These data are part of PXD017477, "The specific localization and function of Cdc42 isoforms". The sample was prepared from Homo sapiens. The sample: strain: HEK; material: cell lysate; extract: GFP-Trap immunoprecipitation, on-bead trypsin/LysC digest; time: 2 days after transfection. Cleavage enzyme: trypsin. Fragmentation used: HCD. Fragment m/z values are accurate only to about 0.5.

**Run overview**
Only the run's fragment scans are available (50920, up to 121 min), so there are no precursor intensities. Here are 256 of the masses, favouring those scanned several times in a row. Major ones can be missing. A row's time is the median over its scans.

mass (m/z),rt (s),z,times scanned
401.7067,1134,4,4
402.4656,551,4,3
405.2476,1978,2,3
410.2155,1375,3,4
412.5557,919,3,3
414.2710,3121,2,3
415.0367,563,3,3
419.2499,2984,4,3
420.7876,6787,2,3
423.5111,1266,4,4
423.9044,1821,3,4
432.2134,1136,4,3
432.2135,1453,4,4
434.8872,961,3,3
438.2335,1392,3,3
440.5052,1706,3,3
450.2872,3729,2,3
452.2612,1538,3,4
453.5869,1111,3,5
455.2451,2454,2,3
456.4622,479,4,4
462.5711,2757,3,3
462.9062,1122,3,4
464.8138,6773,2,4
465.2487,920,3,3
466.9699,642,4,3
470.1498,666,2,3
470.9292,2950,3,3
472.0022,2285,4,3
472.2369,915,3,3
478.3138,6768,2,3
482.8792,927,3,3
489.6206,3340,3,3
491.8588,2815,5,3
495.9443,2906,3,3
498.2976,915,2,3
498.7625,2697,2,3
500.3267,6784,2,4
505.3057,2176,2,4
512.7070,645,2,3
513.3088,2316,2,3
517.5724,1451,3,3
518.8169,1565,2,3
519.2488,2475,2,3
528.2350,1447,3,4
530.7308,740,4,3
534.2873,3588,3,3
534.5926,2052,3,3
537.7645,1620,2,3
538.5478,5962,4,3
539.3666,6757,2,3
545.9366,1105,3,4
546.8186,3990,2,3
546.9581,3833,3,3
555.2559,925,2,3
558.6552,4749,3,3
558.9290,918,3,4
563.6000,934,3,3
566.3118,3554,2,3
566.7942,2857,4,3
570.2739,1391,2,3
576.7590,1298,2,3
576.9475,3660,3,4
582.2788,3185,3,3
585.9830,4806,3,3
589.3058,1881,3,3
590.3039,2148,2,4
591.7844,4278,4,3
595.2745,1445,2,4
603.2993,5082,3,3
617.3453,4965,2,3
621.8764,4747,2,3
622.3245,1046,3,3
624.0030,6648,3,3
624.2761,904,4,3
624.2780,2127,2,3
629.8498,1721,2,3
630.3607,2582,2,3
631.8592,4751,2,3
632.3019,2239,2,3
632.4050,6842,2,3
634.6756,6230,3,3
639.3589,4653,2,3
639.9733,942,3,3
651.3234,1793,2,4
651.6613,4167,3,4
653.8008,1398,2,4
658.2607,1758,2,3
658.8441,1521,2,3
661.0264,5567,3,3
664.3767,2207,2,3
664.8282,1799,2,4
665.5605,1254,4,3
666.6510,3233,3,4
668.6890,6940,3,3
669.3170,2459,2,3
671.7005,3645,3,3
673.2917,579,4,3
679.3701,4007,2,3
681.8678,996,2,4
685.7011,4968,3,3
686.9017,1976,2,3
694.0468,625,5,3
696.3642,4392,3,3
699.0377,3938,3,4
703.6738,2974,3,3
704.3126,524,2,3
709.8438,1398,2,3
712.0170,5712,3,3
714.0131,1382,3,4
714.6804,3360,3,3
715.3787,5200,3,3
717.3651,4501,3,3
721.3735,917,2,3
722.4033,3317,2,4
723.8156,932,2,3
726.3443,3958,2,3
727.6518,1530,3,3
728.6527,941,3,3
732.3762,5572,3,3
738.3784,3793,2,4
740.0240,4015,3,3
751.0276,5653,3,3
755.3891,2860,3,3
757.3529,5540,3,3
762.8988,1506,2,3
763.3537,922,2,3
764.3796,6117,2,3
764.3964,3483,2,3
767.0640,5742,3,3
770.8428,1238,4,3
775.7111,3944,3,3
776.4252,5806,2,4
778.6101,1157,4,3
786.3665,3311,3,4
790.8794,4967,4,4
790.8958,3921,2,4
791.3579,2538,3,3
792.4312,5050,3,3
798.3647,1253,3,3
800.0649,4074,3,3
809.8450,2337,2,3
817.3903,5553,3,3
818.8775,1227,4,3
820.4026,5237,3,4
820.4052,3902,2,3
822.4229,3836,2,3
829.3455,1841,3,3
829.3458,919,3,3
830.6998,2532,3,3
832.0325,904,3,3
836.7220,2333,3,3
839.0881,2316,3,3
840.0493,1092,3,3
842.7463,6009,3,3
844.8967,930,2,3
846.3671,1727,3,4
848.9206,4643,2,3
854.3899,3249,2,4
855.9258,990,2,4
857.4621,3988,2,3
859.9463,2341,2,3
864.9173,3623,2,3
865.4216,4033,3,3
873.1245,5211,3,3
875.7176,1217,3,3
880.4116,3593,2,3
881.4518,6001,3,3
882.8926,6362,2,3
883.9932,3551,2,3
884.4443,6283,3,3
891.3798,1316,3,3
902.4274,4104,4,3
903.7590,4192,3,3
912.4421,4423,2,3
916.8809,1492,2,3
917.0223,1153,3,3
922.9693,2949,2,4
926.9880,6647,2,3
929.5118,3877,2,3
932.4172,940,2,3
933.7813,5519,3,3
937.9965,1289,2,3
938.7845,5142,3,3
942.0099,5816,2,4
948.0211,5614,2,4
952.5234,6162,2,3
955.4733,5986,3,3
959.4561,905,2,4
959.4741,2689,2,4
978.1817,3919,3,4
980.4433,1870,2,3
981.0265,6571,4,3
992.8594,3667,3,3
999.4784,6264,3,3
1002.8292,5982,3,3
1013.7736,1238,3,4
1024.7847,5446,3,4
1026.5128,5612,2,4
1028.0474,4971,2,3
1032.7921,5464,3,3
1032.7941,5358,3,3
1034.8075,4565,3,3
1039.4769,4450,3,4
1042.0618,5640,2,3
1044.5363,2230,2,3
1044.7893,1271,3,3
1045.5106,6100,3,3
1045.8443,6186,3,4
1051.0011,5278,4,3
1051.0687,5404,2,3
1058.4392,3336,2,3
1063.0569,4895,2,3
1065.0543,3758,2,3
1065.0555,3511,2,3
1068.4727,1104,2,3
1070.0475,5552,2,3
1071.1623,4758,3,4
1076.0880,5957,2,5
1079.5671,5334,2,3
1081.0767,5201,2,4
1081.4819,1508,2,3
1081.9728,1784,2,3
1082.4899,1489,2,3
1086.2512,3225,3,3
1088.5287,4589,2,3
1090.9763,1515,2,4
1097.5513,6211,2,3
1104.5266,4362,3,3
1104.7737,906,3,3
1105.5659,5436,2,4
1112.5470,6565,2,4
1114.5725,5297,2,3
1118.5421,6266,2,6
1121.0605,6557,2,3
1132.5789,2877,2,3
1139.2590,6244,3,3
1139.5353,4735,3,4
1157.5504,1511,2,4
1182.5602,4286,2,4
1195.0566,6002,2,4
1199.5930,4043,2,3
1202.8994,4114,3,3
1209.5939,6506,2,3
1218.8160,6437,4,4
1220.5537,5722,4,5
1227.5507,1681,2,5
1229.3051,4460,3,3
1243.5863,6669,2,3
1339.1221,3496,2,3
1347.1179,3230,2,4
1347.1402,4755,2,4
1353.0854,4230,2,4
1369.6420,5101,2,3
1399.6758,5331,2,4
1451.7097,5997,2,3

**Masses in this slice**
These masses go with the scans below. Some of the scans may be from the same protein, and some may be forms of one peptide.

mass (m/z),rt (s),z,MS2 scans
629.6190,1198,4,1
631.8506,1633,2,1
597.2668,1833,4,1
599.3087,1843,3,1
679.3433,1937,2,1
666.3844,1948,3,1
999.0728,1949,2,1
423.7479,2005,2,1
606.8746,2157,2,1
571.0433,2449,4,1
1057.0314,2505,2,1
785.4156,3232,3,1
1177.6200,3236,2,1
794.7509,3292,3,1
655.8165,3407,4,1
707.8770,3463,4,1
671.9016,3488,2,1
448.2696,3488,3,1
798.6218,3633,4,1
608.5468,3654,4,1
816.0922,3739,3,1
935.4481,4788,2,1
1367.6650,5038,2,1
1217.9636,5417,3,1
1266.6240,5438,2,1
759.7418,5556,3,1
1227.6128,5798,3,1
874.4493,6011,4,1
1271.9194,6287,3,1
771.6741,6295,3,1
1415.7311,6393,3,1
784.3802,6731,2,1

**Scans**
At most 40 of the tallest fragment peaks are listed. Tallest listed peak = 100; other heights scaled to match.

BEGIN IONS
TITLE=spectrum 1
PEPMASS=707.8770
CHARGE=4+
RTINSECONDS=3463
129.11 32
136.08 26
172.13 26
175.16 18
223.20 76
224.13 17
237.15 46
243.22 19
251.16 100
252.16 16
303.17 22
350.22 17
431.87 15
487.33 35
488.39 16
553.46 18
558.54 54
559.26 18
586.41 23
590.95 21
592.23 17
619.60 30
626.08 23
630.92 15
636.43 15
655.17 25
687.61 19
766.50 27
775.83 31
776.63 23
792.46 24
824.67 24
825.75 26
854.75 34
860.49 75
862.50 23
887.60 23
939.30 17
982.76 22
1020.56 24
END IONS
Fragment matches: 303.17 -> y2 | 553.46 -> y4 | 766.50 -> y6 | 619.60 -> y11^2+ | 655.17 -> y12^2+ | 775.83 -> y14^2+ | 825.75 -> y15^2+ | 636.43 -> y17^3+ | 860.49 -> y23^3+ | 251.16 -> b2 | 129.11 -> y1-H2O | 862.50 -> y7-NH3 | 559.26 -> b5-H2O | 223.20 -> a2
Best match: HLPDNECIEKVEIAGPGFINVHLRK
Est. probability: 90%
Source protein: Arginine--tRNA ligase, cytoplasmic (RARS1, P54136)

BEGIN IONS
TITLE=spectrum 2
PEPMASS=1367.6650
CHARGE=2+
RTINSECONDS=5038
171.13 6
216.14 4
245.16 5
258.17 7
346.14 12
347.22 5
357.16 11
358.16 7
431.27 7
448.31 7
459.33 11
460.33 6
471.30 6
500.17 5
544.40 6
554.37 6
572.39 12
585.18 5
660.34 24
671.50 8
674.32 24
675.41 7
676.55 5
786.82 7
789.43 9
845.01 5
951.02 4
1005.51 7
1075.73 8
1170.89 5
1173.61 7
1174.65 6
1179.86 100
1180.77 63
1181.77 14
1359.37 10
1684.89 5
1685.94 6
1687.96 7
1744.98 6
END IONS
Fragment matches: 347.22 -> y3 | 448.31 -> y4 | 660.34 -> y6 | 789.43 -> y7 | 1005.51 -> y9 | 1075.73 -> y19^2+ | 357.16 -> b3 | 585.18 -> b5 | 216.14 -> y2-H2O | 431.27 -> y4-NH3
Best match: NNQLDPTSKEDFLNICIEPDTISK
Est. probability: 90%
Source protein: Acylglycerol kinase, mitochondrial (AGK, Q53H12)

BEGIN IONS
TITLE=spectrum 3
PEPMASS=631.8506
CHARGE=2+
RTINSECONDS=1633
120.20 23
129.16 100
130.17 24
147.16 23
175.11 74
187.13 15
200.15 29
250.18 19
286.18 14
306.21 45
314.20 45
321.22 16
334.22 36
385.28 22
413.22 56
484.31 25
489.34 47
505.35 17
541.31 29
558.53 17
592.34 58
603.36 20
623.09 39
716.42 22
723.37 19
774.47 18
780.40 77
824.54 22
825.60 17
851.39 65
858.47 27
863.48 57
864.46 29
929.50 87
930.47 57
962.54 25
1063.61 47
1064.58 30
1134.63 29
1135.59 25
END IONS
Fragment matches: 147.16 -> y1 | 250.18 -> y2 | 321.22 -> y3 | 489.34 -> y5 | 603.36 -> y6 | 716.42 -> y7 | 863.48 -> y8 | 962.54 -> y9 | 1063.61 -> y10 | 1134.63 -> y11 | 200.15 -> b2 | 774.47 -> b7 | 129.16 -> y1-H2O | 623.09 -> parent-H2O^2+ | 120.20 -> immonium F | 864.46 -> y8 isotope | 1064.58 -> y10 isotope | 1135.59 -> y11 isotope
Best match: KATVFLNPAACK
Est. probability: 90%
Source protein: Acylglycerol kinase, mitochondrial (AGK, Q53H12)

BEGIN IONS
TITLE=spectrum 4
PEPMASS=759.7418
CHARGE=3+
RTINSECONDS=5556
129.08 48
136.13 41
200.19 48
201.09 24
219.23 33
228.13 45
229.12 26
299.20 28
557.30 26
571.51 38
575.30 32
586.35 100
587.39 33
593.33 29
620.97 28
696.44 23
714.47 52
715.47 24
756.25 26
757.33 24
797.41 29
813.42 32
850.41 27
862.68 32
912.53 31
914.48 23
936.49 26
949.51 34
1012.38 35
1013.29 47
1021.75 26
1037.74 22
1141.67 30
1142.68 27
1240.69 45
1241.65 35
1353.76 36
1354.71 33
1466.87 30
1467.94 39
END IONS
Fragment matches: 219.23 -> y2 | 1037.74 -> y9 | 228.13 -> b2 | 299.20 -> b3 | 1141.67 -> b10 | 571.51 -> b10^2+ | 1240.69 -> b11 | 620.97 -> b11^2+ | 1353.76 -> b12 | 1466.87 -> b13 | 862.68 -> b15^2+ | 936.49 -> b16^2+ | 200.19 -> a2 | 797.41 -> b7 or y14^2+ | 1142.68 -> b10 isotope | 1241.65 -> b11 isotope | 1354.71 -> b12 isotope
Best match: NLAFHTLSQEVLLKEFSTIS
Est. probability: 99%
Source protein: Armadillo-like helical domain-containing protein 3 (ARMH3, Q5T2E6)

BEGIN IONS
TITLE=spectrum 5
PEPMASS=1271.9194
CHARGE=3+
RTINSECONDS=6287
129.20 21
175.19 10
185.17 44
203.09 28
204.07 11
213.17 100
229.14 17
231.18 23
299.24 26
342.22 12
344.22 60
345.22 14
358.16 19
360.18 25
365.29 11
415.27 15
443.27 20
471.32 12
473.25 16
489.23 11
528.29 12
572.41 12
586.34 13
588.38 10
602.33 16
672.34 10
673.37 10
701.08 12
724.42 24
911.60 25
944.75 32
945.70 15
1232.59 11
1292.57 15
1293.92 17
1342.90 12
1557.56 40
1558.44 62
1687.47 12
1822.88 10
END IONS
Fragment matches: 365.29 -> y3 | 528.29 -> y4 | 724.42 -> y6 | 911.60 -> y15^2+ | 1557.56 -> y26^2+ | 213.17 -> b2 | 344.22 -> b3 | 443.27 -> b4 | 572.41 -> b5 | 1292.57 -> b22^2+ | 185.17 -> a2 | 415.27 -> a4
Best match: VLMVEEPSM[+15.9949]NLE[-18.0106]WLYGCPPPYHTFEEPVYMKS
Est. probability: 15%
Other contenders: VLMVEEPS[-18.0106]M[+15.9949]NLEWLYGCPPPYHTFEEPVYMKS (confidence 15%)
Source protein: Cytochrome c oxidase subunit 1 (MT-CO1, P00395), if the peptide is right

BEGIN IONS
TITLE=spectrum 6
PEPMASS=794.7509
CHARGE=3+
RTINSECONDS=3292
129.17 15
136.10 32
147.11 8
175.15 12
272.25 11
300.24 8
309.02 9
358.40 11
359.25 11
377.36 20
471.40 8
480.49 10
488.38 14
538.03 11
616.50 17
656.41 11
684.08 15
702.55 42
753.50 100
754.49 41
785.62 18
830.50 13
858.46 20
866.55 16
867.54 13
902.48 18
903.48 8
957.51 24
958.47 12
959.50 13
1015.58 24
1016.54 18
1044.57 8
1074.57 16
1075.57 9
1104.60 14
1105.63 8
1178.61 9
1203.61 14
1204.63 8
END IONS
Fragment matches: 147.11 -> y1 | 656.41 -> y6 | 753.50 -> y7 | 377.36 -> y7^2+ | 866.55 -> y8 | 858.46 -> b8 | 957.51 -> b9 | 1104.60 -> b10 | 702.55 -> b13^2+ | 830.50 -> a8 | 129.17 -> a1 or y1-H2O | 754.49 -> y7 isotope | 958.47 -> b9 isotope | 1105.63 -> b10 isotope
Best match: RAACQEAQVFGNQLIPPNAQVK
Est. probability: 90%
Source protein: Acylglycerol kinase, mitochondrial (AGK, Q53H12)

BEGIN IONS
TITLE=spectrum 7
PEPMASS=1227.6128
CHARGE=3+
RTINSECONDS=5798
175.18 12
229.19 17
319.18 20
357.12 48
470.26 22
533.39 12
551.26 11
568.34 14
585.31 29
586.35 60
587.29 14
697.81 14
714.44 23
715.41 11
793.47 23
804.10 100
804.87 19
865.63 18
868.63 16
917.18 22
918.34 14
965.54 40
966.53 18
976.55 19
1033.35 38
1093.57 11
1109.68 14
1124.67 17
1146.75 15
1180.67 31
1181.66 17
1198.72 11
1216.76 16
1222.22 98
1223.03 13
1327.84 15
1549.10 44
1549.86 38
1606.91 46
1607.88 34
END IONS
Against scan 2, this peptide measures about 946.50 Da heavier. Shared peaks include that scan's b3 and b5. Moved by the same mass, divided by the ion's charge: that scan's y6 to 1606.91 (y15 here), y19^2+ to 1549.10 (y28^2+ here).
Fragment matches: 175.18 -> y1 | 319.18 -> y3 | 533.39 -> y5 | 793.47 -> y7 | 965.54 -> y9 | 1093.57 -> y10 | 1180.67 -> y11 | 1606.91 -> y15 | 804.10 -> y15^2+ | 868.63 -> y16^2+ | 976.55 -> y18^2+ | 1033.35 -> y19^2+ | 1146.75 -> y21^2+ | 1549.10 -> y28^2+ | 229.19 -> b2 | 357.12 -> b3 | 470.26 -> b4 | 585.31 -> b5 | 865.63 -> b15^2+ | 917.18 -> b16^2+ | 568.34 -> b5-NH3 | 966.53 -> y9 isotope | 1181.66 -> y11 isotope | 1607.88 -> y15 isotope
Best match: NNQLDPTSKEDFLNICIEPDTISKGDFITIGSR
Est. probability: 90%
Source protein: Acylglycerol kinase, mitochondrial (AGK, Q53H12)

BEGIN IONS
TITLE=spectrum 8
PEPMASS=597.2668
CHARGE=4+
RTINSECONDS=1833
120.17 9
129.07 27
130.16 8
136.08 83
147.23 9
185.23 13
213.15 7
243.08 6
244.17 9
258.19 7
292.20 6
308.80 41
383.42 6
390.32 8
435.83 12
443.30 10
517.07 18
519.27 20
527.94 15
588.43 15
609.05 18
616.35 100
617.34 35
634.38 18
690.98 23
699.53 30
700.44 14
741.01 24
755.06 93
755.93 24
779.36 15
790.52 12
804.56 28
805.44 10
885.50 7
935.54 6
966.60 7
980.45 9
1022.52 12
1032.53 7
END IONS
Fragment matches: 519.27 -> y5 | 616.35 -> y6 | 308.80 -> y6^2+ | 779.36 -> y7 | 390.32 -> y7^2+ | 258.19 -> b2 | 885.50 -> b7 | 443.30 -> b7^2+ | 1032.53 -> b8 | 517.07 -> b8^2+ | 690.98 -> b12^2+ | 755.06 -> b13^2+ | 804.56 -> b14^2+ | 244.17 -> y2-H2O | 120.17 -> immonium F | 136.08 -> immonium Y | 617.34 -> y6 isotope
Best match: TREEECHFYAGGQVYPGEASR
Est. probability: 90%
Source protein: Peroxiredoxin-4 (PRDX4, Q13162)

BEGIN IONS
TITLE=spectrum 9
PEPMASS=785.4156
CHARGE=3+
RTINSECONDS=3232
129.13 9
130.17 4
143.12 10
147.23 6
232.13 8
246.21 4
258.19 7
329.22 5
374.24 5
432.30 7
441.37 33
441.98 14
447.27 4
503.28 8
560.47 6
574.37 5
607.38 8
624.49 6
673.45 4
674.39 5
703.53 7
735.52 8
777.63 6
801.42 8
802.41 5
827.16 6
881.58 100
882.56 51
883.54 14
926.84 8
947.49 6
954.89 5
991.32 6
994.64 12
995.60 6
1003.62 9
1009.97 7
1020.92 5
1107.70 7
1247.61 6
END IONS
Fragment matches: 147.23 -> y1 | 881.58 -> y8 | 441.37 -> y8^2+ | 994.64 -> y9 | 1107.70 -> y10 | 827.16 -> y15^2+ | 143.12 -> b2 | 246.21 -> b3 | 503.28 -> b5 | 574.37 -> b6 | 801.42 -> b8 | 560.47 -> b11^2+ | 1247.61 -> b12 | 624.49 -> b12^2+ | 129.13 -> y1-H2O | 258.19 -> y2-NH3 | 674.39 -> a7 | 802.41 -> b8 isotope | 882.56 -> y8 isotope | 995.60 -> y9 isotope
Best match: AACQEAQVFGNQLIPPNAQVKK
Est. probability: 90%
Source protein: Acylglycerol kinase, mitochondrial (AGK, Q53H12)

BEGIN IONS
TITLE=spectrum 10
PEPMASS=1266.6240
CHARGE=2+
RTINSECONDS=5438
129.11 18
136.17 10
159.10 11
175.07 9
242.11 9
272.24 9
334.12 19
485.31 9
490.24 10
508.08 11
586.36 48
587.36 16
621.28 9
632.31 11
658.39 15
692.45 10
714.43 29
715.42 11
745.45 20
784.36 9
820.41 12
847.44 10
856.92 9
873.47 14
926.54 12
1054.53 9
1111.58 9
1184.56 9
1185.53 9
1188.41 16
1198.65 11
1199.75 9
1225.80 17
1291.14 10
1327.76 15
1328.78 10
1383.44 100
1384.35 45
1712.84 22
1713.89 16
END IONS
Fragment matches: 658.39 -> y5 | 745.45 -> y6 | 1712.84 -> y15 | 856.92 -> y15^2+ | 272.24 -> b3 | 621.28 -> b5 | 692.45 -> b6 | 820.41 -> b7 | 129.11 -> y1-H2O | 136.17 -> immonium Y | 159.10 -> immonium W | 1713.89 -> y15 isotope
Best match: LASYWAQPQDALSQEVSPEVWK
Est. probability: 90%
Source protein: Acylglycerol kinase, mitochondrial (AGK, Q53H12)

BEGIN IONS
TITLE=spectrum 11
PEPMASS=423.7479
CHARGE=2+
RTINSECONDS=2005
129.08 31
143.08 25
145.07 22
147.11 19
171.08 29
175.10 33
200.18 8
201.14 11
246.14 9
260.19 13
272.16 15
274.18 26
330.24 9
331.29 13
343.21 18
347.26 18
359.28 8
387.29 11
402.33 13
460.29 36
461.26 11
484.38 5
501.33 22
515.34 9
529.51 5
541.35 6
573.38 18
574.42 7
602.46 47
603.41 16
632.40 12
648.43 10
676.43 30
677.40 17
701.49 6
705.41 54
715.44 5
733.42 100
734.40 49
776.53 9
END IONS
Fragment matches: 175.10 -> y1 | 347.26 -> y3 | 460.29 -> y4 | 573.38 -> y5 | 676.43 -> y6 | 733.42 -> y7 | 171.08 -> b2 | 274.18 -> b3 | 387.29 -> b4 | 330.24 -> y3-NH3 | 715.44 -> y7-H2O | 143.08 -> a2 | 246.14 -> y2 or a3 | 461.26 -> y4 isotope | 574.42 -> y5 isotope | 677.40 -> y6 isotope | 734.40 -> y7 isotope
Best match: IGCIITAR
Est. probability: 90%
Source protein: Aminoacyl tRNA synthase complex-interacting multifunctional protein 1 (AIMP1, Q12904)

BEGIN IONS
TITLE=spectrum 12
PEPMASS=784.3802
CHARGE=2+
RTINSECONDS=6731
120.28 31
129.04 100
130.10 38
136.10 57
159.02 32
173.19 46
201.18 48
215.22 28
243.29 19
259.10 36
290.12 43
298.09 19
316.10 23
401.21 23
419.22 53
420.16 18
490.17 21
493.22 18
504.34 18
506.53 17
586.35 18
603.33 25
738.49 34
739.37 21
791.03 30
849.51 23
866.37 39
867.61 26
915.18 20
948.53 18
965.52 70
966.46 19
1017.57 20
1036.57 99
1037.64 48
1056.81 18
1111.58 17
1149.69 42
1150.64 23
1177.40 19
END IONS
Fragment matches: 738.49 -> y6 | 866.37 -> y7 | 965.52 -> y8 | 1036.57 -> y9 | 1149.69 -> y10 | 290.12 -> b3 | 419.22 -> b4 | 603.33 -> b6 | 849.51 -> y7-NH3 | 948.53 -> y8-NH3 | 401.21 -> b4-H2O | 504.34 -> a5 | 120.28 -> immonium F | 420.16 -> b4 isotope | 739.37 -> y6 isotope | 966.46 -> y8 isotope | 1037.64 -> y9 isotope | 1150.64 -> y10 isotope
Best match: CGEEIAVQFVDMVK
Est. probability: 90%
Source protein: D-3-phosphoglycerate dehydrogenase (PHGDH, O43175)

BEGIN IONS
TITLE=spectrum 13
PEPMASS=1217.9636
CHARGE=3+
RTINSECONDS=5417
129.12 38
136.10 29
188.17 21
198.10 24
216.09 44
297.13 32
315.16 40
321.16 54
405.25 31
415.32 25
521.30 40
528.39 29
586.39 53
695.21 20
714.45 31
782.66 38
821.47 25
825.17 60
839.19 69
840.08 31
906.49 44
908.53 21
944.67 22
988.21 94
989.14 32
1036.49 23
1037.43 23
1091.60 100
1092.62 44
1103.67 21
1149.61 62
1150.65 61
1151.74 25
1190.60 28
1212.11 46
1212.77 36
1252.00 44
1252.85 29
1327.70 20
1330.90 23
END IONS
Fragment matches: 405.25 -> y4 | 1103.67 -> y10 | 1190.60 -> y11 | 988.21 -> y19^2+ | 1252.00 -> y24^2+ | 821.47 -> b7 | 908.53 -> b8 | 1036.49 -> b9 | 1149.61 -> b10 | 782.66 -> b14^2+ | 839.19 -> b15^2+ | 1037.43 -> b19^2+ | 129.12 -> a1 or y1-H2O
Best match: RTDEATFSKIPIGFIPLGETSSLSHTLFAESGNK with an M+1 precursor
Est. probability: 90%
Source protein: Acylglycerol kinase, mitochondrial (AGK, Q53H12)

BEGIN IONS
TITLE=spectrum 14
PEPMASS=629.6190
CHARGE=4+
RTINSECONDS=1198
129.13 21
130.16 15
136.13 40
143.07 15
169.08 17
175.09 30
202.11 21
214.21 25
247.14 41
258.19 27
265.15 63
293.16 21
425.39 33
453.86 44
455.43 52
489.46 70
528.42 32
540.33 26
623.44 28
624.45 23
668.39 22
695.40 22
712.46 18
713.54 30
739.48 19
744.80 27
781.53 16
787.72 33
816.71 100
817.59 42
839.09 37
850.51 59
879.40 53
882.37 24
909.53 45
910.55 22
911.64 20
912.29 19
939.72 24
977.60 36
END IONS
Fragment matches: 175.09 -> y1 | 425.39 -> y3 | 850.51 -> y7 | 143.07 -> b2
Best match: AALTAEHFAALQSLLKLLQALHR
Est. probability: 90%
Source protein: Isoform 2 of COMM domain-containing protein 9 (COMMD9, Q9P000-2)

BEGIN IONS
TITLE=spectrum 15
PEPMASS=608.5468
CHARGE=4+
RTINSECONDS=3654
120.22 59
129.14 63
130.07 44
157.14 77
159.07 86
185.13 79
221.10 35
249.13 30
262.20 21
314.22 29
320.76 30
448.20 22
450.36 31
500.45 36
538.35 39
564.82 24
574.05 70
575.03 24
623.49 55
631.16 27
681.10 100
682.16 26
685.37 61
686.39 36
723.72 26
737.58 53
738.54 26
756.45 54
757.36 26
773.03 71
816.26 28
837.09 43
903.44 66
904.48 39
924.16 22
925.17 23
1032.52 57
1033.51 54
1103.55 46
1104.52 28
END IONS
Fragment matches: 320.76 -> y5^2+ | 500.45 -> y8^2+ | 574.05 -> y9^2+ | 623.49 -> y10^2+ | 681.10 -> y11^2+ | 737.58 -> y12^2+ | 773.03 -> y13^2+ | 837.09 -> y15^2+ | 924.16 -> y17^2+ | 185.13 -> b2 | 816.26 -> b9 | 157.14 -> a2 or y1-H2O | 120.22 -> immonium F
Best match: ALQSGQCAGAALDVFTEEPPRDR
Est. probability: 90%
Source protein: D-3-phosphoglycerate dehydrogenase (PHGDH, O43175)

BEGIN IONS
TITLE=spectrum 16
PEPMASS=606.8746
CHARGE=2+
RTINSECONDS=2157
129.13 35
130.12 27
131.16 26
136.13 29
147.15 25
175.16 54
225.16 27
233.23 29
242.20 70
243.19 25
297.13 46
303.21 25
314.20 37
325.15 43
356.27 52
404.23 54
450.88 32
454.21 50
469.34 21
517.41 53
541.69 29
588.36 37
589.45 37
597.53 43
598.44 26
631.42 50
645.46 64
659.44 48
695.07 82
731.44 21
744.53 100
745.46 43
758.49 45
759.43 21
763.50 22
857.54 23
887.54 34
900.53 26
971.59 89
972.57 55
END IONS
Fragment matches: 147.15 -> y1 | 303.21 -> y2 | 631.42 -> y5 | 744.53 -> y6 | 857.54 -> y7 | 971.59 -> y8 | 242.20 -> b2 | 356.27 -> b3 | 469.34 -> b4 | 129.13 -> y1-H2O | 225.16 -> b2-NH3 | 745.46 -> y6 isotope | 972.57 -> y8 isotope
Best match: LQNILSQLRK
Est. probability: 99%
Source protein: Chromodomain-helicase-DNA-binding protein 1-like (CHD1L, Q86WJ1)

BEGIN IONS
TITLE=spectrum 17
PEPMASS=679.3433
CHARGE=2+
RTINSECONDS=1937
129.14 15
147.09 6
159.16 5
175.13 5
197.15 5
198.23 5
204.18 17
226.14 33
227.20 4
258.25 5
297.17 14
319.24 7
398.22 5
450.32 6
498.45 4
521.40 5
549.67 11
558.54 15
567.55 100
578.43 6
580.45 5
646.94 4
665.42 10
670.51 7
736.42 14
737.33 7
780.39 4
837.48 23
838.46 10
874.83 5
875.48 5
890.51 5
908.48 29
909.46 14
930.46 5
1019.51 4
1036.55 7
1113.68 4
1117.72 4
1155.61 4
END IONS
Fragment matches: 147.09 -> y1 | 204.18 -> y2 | 319.24 -> y3 | 578.43 -> y5 | 665.42 -> y6 | 736.42 -> y7 | 837.48 -> y8 | 908.48 -> y9 | 1036.55 -> y10 | 567.55 -> y11^2+ | 450.32 -> b4 | 521.40 -> b5 | 780.39 -> b8 | 129.14 -> y1-H2O | 890.51 -> y9-H2O | 1019.51 -> y10-NH3 | 558.54 -> y11-H2O^2+ | 197.15 -> a2 | 670.51 -> parent-H2O^2+ | 737.33 -> y7 isotope | 838.46 -> y8 isotope | 909.46 -> y9 isotope
Best match: [Gln->pyro-Glu]-QIPQATASMKDGK
Est. probability: 99%
Source protein: D-3-phosphoglycerate dehydrogenase (PHGDH, O43175)

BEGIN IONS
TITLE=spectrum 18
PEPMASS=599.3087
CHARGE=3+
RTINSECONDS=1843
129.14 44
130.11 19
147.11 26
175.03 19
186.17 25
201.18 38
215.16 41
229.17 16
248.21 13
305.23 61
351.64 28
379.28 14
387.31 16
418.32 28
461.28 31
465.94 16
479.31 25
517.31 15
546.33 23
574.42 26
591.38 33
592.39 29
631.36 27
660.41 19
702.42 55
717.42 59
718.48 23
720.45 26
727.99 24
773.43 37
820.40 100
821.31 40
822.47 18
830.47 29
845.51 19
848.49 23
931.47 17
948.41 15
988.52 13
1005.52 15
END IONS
Fragment matches: 147.11 -> y1 | 248.21 -> y2 | 305.23 -> y3 | 418.32 -> y4 | 546.33 -> y5 | 660.41 -> y6 | 717.42 -> y7 | 820.40 -> y8 | 948.41 -> y9 | 1005.52 -> y10 | 727.99 -> y14^2+ | 479.31 -> b4 | 720.45 -> b6 | 848.49 -> b8 | 129.14 -> y1-H2O | 931.47 -> y9-NH3 | 465.94 -> y9-H2O^2+ | 988.52 -> y10-NH3 | 461.28 -> b4-H2O | 574.42 -> b5-H2O | 702.42 -> b6-H2O | 773.43 -> b7-H2O | 830.47 -> b8-H2O | 215.16 -> a2 | 718.48 -> y7 isotope | 821.31 -> y8 isotope
Best match: EIVHIQAGQCGNQIGTK
Est. probability: 90%
Source protein: Tubulin beta-6 chain (TUBB6, Q9BUF5)

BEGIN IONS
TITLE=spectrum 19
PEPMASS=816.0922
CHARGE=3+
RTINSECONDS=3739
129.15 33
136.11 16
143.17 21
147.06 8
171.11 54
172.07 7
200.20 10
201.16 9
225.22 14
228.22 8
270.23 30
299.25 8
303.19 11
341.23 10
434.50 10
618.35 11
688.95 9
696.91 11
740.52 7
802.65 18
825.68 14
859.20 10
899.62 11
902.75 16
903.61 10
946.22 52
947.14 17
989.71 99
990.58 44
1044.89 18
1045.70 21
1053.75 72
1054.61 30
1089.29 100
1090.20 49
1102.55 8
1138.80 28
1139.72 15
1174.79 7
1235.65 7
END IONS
Fragment matches: 303.19 -> y2 | 688.95 -> y11^2+ | 802.65 -> y13^2+ | 859.20 -> y14^2+ | 902.75 -> y15^2+ | 946.22 -> y16^2+ | 989.71 -> y17^2+ | 1053.75 -> y18^2+ | 1089.29 -> y19^2+ | 1138.80 -> y20^2+ | 171.11 -> b2 | 270.23 -> b3 | 341.23 -> b4 | 143.17 -> a2
Best match: VAVAQSSSLNLFANRDVELEQR
Est. probability: 99%
Source protein: Protein DOP1A (DOP1A, Q5JWR5)

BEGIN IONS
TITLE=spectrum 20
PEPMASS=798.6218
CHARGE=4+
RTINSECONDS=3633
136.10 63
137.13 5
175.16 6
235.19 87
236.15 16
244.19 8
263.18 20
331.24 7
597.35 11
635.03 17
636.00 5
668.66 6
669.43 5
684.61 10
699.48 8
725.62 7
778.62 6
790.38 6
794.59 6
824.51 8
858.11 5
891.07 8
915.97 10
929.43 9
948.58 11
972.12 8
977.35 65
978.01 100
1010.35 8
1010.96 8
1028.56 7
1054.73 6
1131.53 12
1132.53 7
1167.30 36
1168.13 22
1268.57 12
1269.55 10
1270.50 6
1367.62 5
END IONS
Fragment matches: 175.16 -> y1 | 699.48 -> y6 | 929.43 -> y8 | 1028.56 -> y9 | 1131.53 -> y10 | 1268.57 -> y11 | 635.03 -> y11^2+ | 1367.62 -> y12 | 684.61 -> y12^2+ | 1054.73 -> y20^2+ | 1167.30 -> y22^2+ | 778.62 -> y22^3+ | 858.11 -> y24^3+ | 948.58 -> y27^3+ | 977.35 -> y28^3+ | 263.18 -> b2 | 235.19 -> a2 | 136.10 -> immonium Y | 1132.53 -> y10 isotope | 1269.55 -> y11 isotope
Best match: YVSGDVTHPQAGAEDALIVHCVDDSGHWGR
Est. probability: 90%
Source protein: Chromodomain-helicase-DNA-binding protein 1-like (CHD1L, Q86WJ1)

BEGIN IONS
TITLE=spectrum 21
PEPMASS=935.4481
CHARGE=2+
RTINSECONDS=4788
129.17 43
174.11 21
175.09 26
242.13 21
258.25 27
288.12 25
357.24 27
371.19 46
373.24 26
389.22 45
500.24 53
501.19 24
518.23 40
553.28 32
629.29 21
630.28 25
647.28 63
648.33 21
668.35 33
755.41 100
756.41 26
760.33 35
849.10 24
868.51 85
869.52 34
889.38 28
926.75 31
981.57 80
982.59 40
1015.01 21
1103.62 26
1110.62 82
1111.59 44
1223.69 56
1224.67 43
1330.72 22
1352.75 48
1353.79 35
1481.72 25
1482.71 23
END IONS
Fragment matches: 175.09 -> y1 | 553.28 -> y4 | 668.35 -> y5 | 755.41 -> y6 | 868.51 -> y7 | 981.57 -> y8 | 1110.62 -> y9 | 1223.69 -> y10 | 1352.75 -> y11 | 1481.72 -> y12 | 849.10 -> y14^2+ | 174.11 -> b1 | 288.12 -> b2 | 389.22 -> b3 | 518.23 -> b4 | 647.28 -> b5 | 760.33 -> b6 | 889.38 -> b7 | 371.19 -> b3-H2O | 500.24 -> b4-H2O | 629.29 -> b5-H2O | 630.28 -> b5-NH3 | 926.75 -> parent-H2O^2+ | 648.33 -> b5 isotope | 756.41 -> y6 isotope | 869.52 -> y7 isotope | 982.59 -> y8 isotope | 1111.59 -> y9 isotope | 1224.67 -> y10 isotope | 1353.79 -> y11 isotope | 1482.71 -> y12 isotope
Best match: [Acetyl]-MNTEELELLSDSKYR
Est. probability: 99%
Source protein: Protein DOP1A (DOP1A, Q5JWR5)

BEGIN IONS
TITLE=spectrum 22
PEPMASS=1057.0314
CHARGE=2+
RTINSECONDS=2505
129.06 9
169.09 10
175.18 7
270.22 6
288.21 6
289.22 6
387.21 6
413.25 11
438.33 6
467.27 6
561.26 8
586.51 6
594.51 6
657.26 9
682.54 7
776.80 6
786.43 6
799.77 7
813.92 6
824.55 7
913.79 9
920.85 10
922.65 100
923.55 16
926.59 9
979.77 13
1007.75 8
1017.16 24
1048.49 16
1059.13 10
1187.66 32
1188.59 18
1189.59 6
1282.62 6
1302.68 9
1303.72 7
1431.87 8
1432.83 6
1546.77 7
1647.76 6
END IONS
Fragment matches: 289.22 -> y3 | 561.26 -> y6 | 1187.66 -> y12 | 594.51 -> y12^2+ | 1302.68 -> y13 | 1431.87 -> y14 | 1546.77 -> y15 | 1647.76 -> y16 | 824.55 -> y16^2+ | 922.65 -> y18^2+ | 1007.75 -> y20^2+ | 270.22 -> b3 | 682.54 -> b7 | 926.59 -> b9 | 438.33 -> a5 | 129.06 -> a2 or y1-H2O | 1188.59 -> y12 isotope | 1303.72 -> y13 isotope | 1432.83 -> y14 isotope
Best match: VGIPVTDEN[Deamidated]GNRLGESANAAK
Est. probability: 90%
Source protein: Sideroflexin-1 (SFXN1, Q9H9B4)

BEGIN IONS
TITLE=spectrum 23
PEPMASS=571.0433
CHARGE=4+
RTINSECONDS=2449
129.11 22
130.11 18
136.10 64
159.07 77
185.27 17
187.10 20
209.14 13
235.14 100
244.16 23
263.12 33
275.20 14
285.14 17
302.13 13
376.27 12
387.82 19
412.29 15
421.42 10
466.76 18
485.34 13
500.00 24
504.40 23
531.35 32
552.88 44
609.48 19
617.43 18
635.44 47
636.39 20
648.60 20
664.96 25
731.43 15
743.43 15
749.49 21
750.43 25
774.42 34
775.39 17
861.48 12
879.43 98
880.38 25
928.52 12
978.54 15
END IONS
Fragment matches: 275.20 -> y2 | 412.29 -> y3 | 774.42 -> y6 | 387.82 -> y6^2+ | 466.76 -> y8^2+ | 552.88 -> y10^2+ | 421.42 -> b4 | 635.44 -> b6 | 129.11 -> y1-H2O | 531.35 -> y4-H2O | 978.54 -> y17-H2O^2+ | 504.40 -> b5-H2O | 617.43 -> b6-H2O | 209.14 -> a2 | 159.07 -> immonium W | 636.39 -> b6 isotope | 775.39 -> y6 isotope
Best match: HVALTLWDQLGDGTPQHHQK
Est. probability: 99%
Source protein: Protein DOP1A (DOP1A, Q5JWR5)

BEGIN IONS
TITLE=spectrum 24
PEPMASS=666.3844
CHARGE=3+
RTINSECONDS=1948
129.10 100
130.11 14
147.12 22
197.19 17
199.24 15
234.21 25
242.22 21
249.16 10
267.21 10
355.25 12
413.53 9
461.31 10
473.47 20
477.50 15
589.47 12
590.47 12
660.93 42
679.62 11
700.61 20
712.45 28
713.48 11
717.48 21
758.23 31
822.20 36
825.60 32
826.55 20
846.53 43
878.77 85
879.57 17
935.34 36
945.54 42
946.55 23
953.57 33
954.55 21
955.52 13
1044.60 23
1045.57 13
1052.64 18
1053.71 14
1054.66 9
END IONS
Fragment matches: 147.12 -> y1 | 234.21 -> y2 | 461.31 -> y4 | 589.47 -> y5 | 717.48 -> y6 | 846.53 -> y7 | 945.54 -> y8 | 473.47 -> y8^2+ | 1044.60 -> y9 | 700.61 -> y13^2+ | 758.23 -> y14^2+ | 822.20 -> y15^2+ | 878.77 -> y16^2+ | 935.34 -> y17^2+ | 242.22 -> b2 | 355.25 -> b3 | 712.45 -> b7 | 825.60 -> b8 | 413.53 -> b8^2+ | 953.57 -> b9 | 477.50 -> b9^2+ | 1052.64 -> b10 | 129.10 -> y1-H2O | 713.48 -> b7 isotope | 826.55 -> b8 isotope | 946.55 -> y8 isotope | 954.55 -> b9 isotope | 1045.57 -> y9 isotope | 1053.71 -> b10 isotope
Best match: KILQDGGLQVVEKQNLSK
Est. probability: 99%
Source protein: D-3-phosphoglycerate dehydrogenase (PHGDH, O43175)

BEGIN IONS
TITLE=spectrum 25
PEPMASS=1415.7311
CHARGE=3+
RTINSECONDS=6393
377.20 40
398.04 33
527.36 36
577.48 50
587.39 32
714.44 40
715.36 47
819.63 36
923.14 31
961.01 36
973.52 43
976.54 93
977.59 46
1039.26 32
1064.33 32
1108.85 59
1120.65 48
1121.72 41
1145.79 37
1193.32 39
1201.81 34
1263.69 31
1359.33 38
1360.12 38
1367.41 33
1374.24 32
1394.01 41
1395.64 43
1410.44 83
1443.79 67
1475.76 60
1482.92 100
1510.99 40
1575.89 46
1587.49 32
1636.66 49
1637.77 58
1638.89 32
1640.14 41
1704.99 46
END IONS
Fragment matches: 377.20 -> y3 | 577.48 -> y5 | 819.63 -> y7 | 1120.65 -> y10 | 1575.89 -> y14 | 976.54 -> b8 | 923.14 -> b16^2+ | 977.59 -> b8 isotope | 1121.72 -> y10 isotope
Best match: RLASYWAQPQDALSQEVSPEVWKDVQLSTIELSITTR
Est. probability: 90%
Source protein: Acylglycerol kinase, mitochondrial (AGK, Q53H12)

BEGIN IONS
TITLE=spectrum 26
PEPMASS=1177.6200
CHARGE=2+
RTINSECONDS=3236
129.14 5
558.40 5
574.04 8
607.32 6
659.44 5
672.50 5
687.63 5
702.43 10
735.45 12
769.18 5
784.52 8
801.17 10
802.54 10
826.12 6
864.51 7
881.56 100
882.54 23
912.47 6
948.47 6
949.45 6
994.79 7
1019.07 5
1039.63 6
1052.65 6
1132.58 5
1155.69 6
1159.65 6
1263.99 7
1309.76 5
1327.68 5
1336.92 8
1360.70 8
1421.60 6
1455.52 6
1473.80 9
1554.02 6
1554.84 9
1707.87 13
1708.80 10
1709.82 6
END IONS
Same neutral mass as scan 9, in a different charge state and at about the same time. Recurring here: that scan's b6, b8, y8 and y9.
Fragment matches: 687.63 -> y6 | 881.56 -> y8 | 994.79 -> y9 | 1554.02 -> y14 | 574.04 -> b6 | 702.43 -> b7 | 801.17 -> b8 | 948.47 -> b9 | 1360.70 -> b13 | 1473.80 -> b14 | 129.14 -> y1-H2O | 864.51 -> y8-NH3 | 882.54 -> y8 isotope
Best match: AACQEAQVFGNQLIPPNAQVKK
Est. probability: 90%
Source protein: Acylglycerol kinase, mitochondrial (AGK, Q53H12)

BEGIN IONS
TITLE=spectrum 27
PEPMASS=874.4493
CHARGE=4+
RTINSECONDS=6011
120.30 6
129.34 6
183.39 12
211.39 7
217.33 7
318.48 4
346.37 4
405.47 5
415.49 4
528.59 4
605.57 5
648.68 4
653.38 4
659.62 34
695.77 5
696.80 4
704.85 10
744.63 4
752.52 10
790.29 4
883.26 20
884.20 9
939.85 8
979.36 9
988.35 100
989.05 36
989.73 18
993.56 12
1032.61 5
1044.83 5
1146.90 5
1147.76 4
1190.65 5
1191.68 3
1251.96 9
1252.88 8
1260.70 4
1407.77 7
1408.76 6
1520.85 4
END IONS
Fragment matches: 405.47 -> y4 | 605.57 -> y6 | 1190.65 -> y11 | 790.29 -> y15^2+ | 883.26 -> y17^2+ | 939.85 -> y18^2+ | 988.35 -> y19^2+ | 1146.90 -> y22^2+ | 1251.96 -> y24^2+ | 217.33 -> b2 | 346.37 -> b3 | 993.56 -> b9 | 1260.70 -> b12 | 1407.77 -> b13 | 704.85 -> b13^2+ | 1520.85 -> b14 | 129.34 -> y1-H2O | 979.36 -> y19-H2O^2+ | 752.52 -> y7 or b7 | 120.30 -> immonium F | 1191.68 -> y11 isotope | 1408.76 -> b13 isotope
Best match: TDEATFSKIPIGFIPLGETSSLSHTLFAESGNK
Est. probability: 99%
Source protein: Acylglycerol kinase, mitochondrial (AGK, Q53H12)

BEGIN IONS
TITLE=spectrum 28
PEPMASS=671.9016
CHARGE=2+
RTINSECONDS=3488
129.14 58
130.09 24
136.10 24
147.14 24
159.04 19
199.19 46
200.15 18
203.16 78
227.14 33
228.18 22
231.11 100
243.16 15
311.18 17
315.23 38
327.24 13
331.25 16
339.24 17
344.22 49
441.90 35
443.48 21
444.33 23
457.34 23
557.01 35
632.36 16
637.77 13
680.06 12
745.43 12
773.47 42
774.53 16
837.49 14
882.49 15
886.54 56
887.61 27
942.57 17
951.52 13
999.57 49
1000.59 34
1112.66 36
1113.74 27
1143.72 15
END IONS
Fragment matches: 147.14 -> y1 | 315.23 -> y3 | 773.47 -> y7 | 886.54 -> y8 | 999.57 -> y9 | 1112.66 -> y10 | 557.01 -> y10^2+ | 231.11 -> b2 | 344.22 -> b3 | 457.34 -> b4 | 129.14 -> y1-H2O | 882.49 -> b8-H2O | 203.16 -> a2 | 774.53 -> y7 isotope | 887.61 -> y8 isotope | 1000.59 -> y9 isotope | 1113.74 -> y10 isotope
Best match: MVILLCNLKPAK
Est. probability: 90%
Source protein: Aminoacyl tRNA synthase complex-interacting multifunctional protein 1 (AIMP1, Q12904)

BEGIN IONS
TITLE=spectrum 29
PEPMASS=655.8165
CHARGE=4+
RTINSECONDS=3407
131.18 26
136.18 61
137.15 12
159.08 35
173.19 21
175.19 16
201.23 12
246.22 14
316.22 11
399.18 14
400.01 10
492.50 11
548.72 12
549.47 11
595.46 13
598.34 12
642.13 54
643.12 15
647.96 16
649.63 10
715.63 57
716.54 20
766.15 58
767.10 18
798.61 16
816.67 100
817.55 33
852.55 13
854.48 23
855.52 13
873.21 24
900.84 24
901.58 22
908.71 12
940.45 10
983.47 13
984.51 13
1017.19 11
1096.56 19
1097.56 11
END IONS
Fragment matches: 175.19 -> y1 | 854.48 -> y7 | 983.47 -> y8 | 492.50 -> y8^2+ | 1096.56 -> y9 | 548.72 -> y9^2+ | 598.34 -> y10^2+ | 642.13 -> y11^2+ | 715.63 -> y12^2+ | 766.15 -> y13^2+ | 816.67 -> y14^2+ | 873.21 -> y15^2+ | 908.71 -> y16^2+ | 1017.19 -> y19^2+ | 159.08 -> b2 | 246.22 -> b3 | 131.18 -> a2 | 855.52 -> y7 isotope | 1097.56 -> y9 isotope
Best match: SASLDNGGCALTTFSVLEGEKNNHR
Est. probability: 90%
Source protein: Sterol O-acyltransferase 1 (SOAT1, P35610)

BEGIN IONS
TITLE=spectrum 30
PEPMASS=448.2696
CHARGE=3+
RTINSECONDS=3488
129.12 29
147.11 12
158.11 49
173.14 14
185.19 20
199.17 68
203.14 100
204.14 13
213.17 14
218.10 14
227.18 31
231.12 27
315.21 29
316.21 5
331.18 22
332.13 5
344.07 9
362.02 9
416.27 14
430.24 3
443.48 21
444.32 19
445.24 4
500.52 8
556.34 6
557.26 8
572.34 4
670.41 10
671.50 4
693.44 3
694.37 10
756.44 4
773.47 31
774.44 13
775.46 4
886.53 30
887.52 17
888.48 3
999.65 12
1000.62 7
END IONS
Same neutral mass as scan 28, in a different charge state and at about the same time. Recurring here: scan 28's b2, b3, y1, y3, y7, y8, y9 and y10^2+.
Fragment matches: 147.11 -> y1 | 218.10 -> y2 | 315.21 -> y3 | 158.11 -> y3^2+ | 556.34 -> y5 | 670.41 -> y6 | 773.47 -> y7 | 886.53 -> y8 | 999.65 -> y9 | 500.52 -> y9^2+ | 557.26 -> y10^2+ | 231.12 -> b2 | 344.07 -> b3 | 129.12 -> y1-H2O | 756.44 -> y7-NH3 | 203.14 -> a2 | 443.48 -> y4 or y8^2+ | 671.50 -> y6 isotope | 774.44 -> y7 isotope | 887.52 -> y8 isotope | 1000.62 -> y9 isotope
Best match: MVILLCNLKPAK
Est. probability: 90%
Source protein: Aminoacyl tRNA synthase complex-interacting multifunctional protein 1 (AIMP1, Q12904)

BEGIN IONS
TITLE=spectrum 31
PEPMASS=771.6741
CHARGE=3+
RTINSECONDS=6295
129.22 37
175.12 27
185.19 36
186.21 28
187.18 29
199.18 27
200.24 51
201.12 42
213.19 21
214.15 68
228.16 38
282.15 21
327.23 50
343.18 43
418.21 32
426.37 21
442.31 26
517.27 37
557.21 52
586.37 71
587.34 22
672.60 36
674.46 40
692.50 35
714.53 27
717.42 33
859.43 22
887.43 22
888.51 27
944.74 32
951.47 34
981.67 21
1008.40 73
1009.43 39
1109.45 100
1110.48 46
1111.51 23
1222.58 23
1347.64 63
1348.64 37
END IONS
Fragment matches: 175.12 -> y1 | 586.37 -> y4 | 717.42 -> y5 | 951.47 -> y7 | 1008.40 -> y8 | 1109.45 -> y9 | 1222.58 -> y10 | 418.21 -> b4 | 517.27 -> b5 | 859.43 -> b8 | 587.34 -> y4 isotope | 1009.43 -> y8 isotope | 1110.48 -> y9 isotope
Best match: MSAQVPMNMTITGCMMTFYR
Est. probability: 90%
Source protein: Sideroflexin-1 (SFXN1, Q9H9B4)

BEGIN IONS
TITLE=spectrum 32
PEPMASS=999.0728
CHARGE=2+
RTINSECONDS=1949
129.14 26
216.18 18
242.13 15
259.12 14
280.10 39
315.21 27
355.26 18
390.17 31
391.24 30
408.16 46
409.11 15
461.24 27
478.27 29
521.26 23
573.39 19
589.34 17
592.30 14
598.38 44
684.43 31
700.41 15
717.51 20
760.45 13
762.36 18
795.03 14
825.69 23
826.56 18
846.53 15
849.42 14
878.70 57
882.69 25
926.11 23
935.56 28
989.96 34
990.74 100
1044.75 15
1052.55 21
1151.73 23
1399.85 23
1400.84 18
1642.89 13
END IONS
The same neutral mass as scan 24, at another charge and at about the same time. Shared peaks include that scan's b8, b10, y4, y5, y6, y7, y9 and y16^2+.
Fragment matches: 461.24 -> y4 | 589.34 -> y5 | 717.51 -> y6 | 846.53 -> y7 | 1044.75 -> y9 | 1399.85 -> y13 | 1642.89 -> y15 | 878.70 -> y16^2+ | 242.13 -> b2 | 355.26 -> b3 | 598.38 -> b5 | 825.69 -> b8 | 1052.55 -> b10 | 1151.73 -> b11 | 882.69 -> b16^2+ | 129.14 -> y1-H2O | 216.18 -> y2-H2O | 935.56 -> b9-H2O | 684.43 -> a7 | 700.41 -> y6-NH3 or y13^2+ | 926.11 -> b17^2+ or y17-H2O^2+ | 989.96 -> parent-H2O^2+ | 1400.84 -> y13 isotope
Best match: KILQDGGLQVVEKQNLSK
Est. probability: 99%
Source protein: D-3-phosphoglycerate dehydrogenase (PHGDH, O43175)

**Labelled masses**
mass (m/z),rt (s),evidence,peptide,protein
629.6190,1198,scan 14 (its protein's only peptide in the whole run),AALTAEHFAALQSLLKLLQALHR,COMMD9 (rests on one peptide)
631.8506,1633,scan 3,KATVFLNPAACK,AGK
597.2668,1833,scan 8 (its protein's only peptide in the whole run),TREEECHFYAGGQVYPGEASR,PRDX4 (rests on one peptide)
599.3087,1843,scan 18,EIVHIQAGQCGNQIGTK,TUBB6
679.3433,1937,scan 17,[Gln->pyro-Glu]-QIPQATASMKDGK,PHGDH
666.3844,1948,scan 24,KILQDGGLQVVEKQNLSK,PHGDH
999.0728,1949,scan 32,KILQDGGLQVVEKQNLSK,PHGDH
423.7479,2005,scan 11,IGCIITAR,AIMP1
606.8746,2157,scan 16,LQNILSQLRK,CHD1L
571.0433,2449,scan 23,HVALTLWDQLGDGTPQHHQK,DOP1A
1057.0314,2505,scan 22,VGIPVTDEN[Deamidated]GNRLGESANAAK,SFXN1
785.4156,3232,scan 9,AACQEAQVFGNQLIPPNAQVKK,AGK
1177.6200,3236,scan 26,AACQEAQVFGNQLIPPNAQVKK,AGK
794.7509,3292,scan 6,RAACQEAQVFGNQLIPPNAQVK,AGK
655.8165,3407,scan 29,SASLDNGGCALTTFSVLEGEKNNHR,SOAT1
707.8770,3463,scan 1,HLPDNECIEKVEIAGPGFINVHLRK,RARS1
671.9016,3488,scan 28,MVILLCNLKPAK,AIMP1
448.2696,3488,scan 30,MVILLCNLKPAK,AIMP1
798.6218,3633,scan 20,YVSGDVTHPQAGAEDALIVHCVDDSGHWGR,CHD1L
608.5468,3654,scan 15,ALQSGQCAGAALDVFTEEPPRDR,PHGDH
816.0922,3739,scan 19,VAVAQSSSLNLFANRDVELEQR,DOP1A
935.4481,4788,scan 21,[Acetyl]-MNTEELELLSDSKYR,DOP1A
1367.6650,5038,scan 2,NNQLDPTSKEDFLNICIEPDTISK,AGK
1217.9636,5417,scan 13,RTDEATFSKIPIGFIPLGETSSLSHTLFAESGNK with an M+1 precursor,AGK
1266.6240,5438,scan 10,LASYWAQPQDALSQEVSPEVWK,AGK
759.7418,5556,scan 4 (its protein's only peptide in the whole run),NLAFHTLSQEVLLKEFSTIS,ARMH3 (rests on one peptide)
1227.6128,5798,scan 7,NNQLDPTSKEDFLNICIEPDTISKGDFITIGSR,AGK
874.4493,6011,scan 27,TDEATFSKIPIGFIPLGETSSLSHTLFAESGNK,AGK
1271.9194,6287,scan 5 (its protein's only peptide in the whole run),VLMVEEPSM[+15.9949]NLE[-18.0106]WLYGCPPPYHTFEEPVYMKS (only a guess),"MT-CO1, if the peptide is right (rests on one peptide)"
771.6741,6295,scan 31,MSAQVPMNMTITGCMMTFYR,SFXN1
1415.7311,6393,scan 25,RLASYWAQPQDALSQEVSPEVWKDVQLSTIELSITTR,AGK
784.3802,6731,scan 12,CGEEIAVQFVDMVK,PHGDH

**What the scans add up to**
- Scans 2, 3, 6, 7, 9, 10, 13, 25, 26 and 27: 9 peptides of Acylglycerol kinase, mitochondrial (AGK, Q53H12). These scans cover residues 40-73, 138-171 and 282-351 of its 422 residues.
- Scans 11, 28 and 30: 2 peptides of Aminoacyl tRNA synthase complex-interacting multifunctional protein 1 (AIMP1, Q12904). These scans cover residues 159-166 and 206-217 of its 312 residues.
- Scans 12, 15, 17, 24 and 32: 4 peptides of D-3-phosphoglycerate dehydrogenase (PHGDH, O43175). These scans cover residues 21-38, 120-132, 248-270 and 295-308 of its 533 residues.
- Scans 16 and 20: 2 peptides of Chromodomain-helicase-DNA-binding protein 1-like (CHD1L, Q86WJ1). These scans cover residues 311-320 and 719-748 of its 897 residues.
- Scans 19, 21 and 23: 3 peptides of Protein DOP1A (DOP1A, Q5JWR5). These scans cover residues 1-15, 873-892 and 2153-2174 of its 2465 residues.
- Scans 22 and 31: 2 peptides of Sideroflexin-1 (SFXN1, Q9H9B4). These scans cover residues 93-112 and 203-223 of its 322 residues.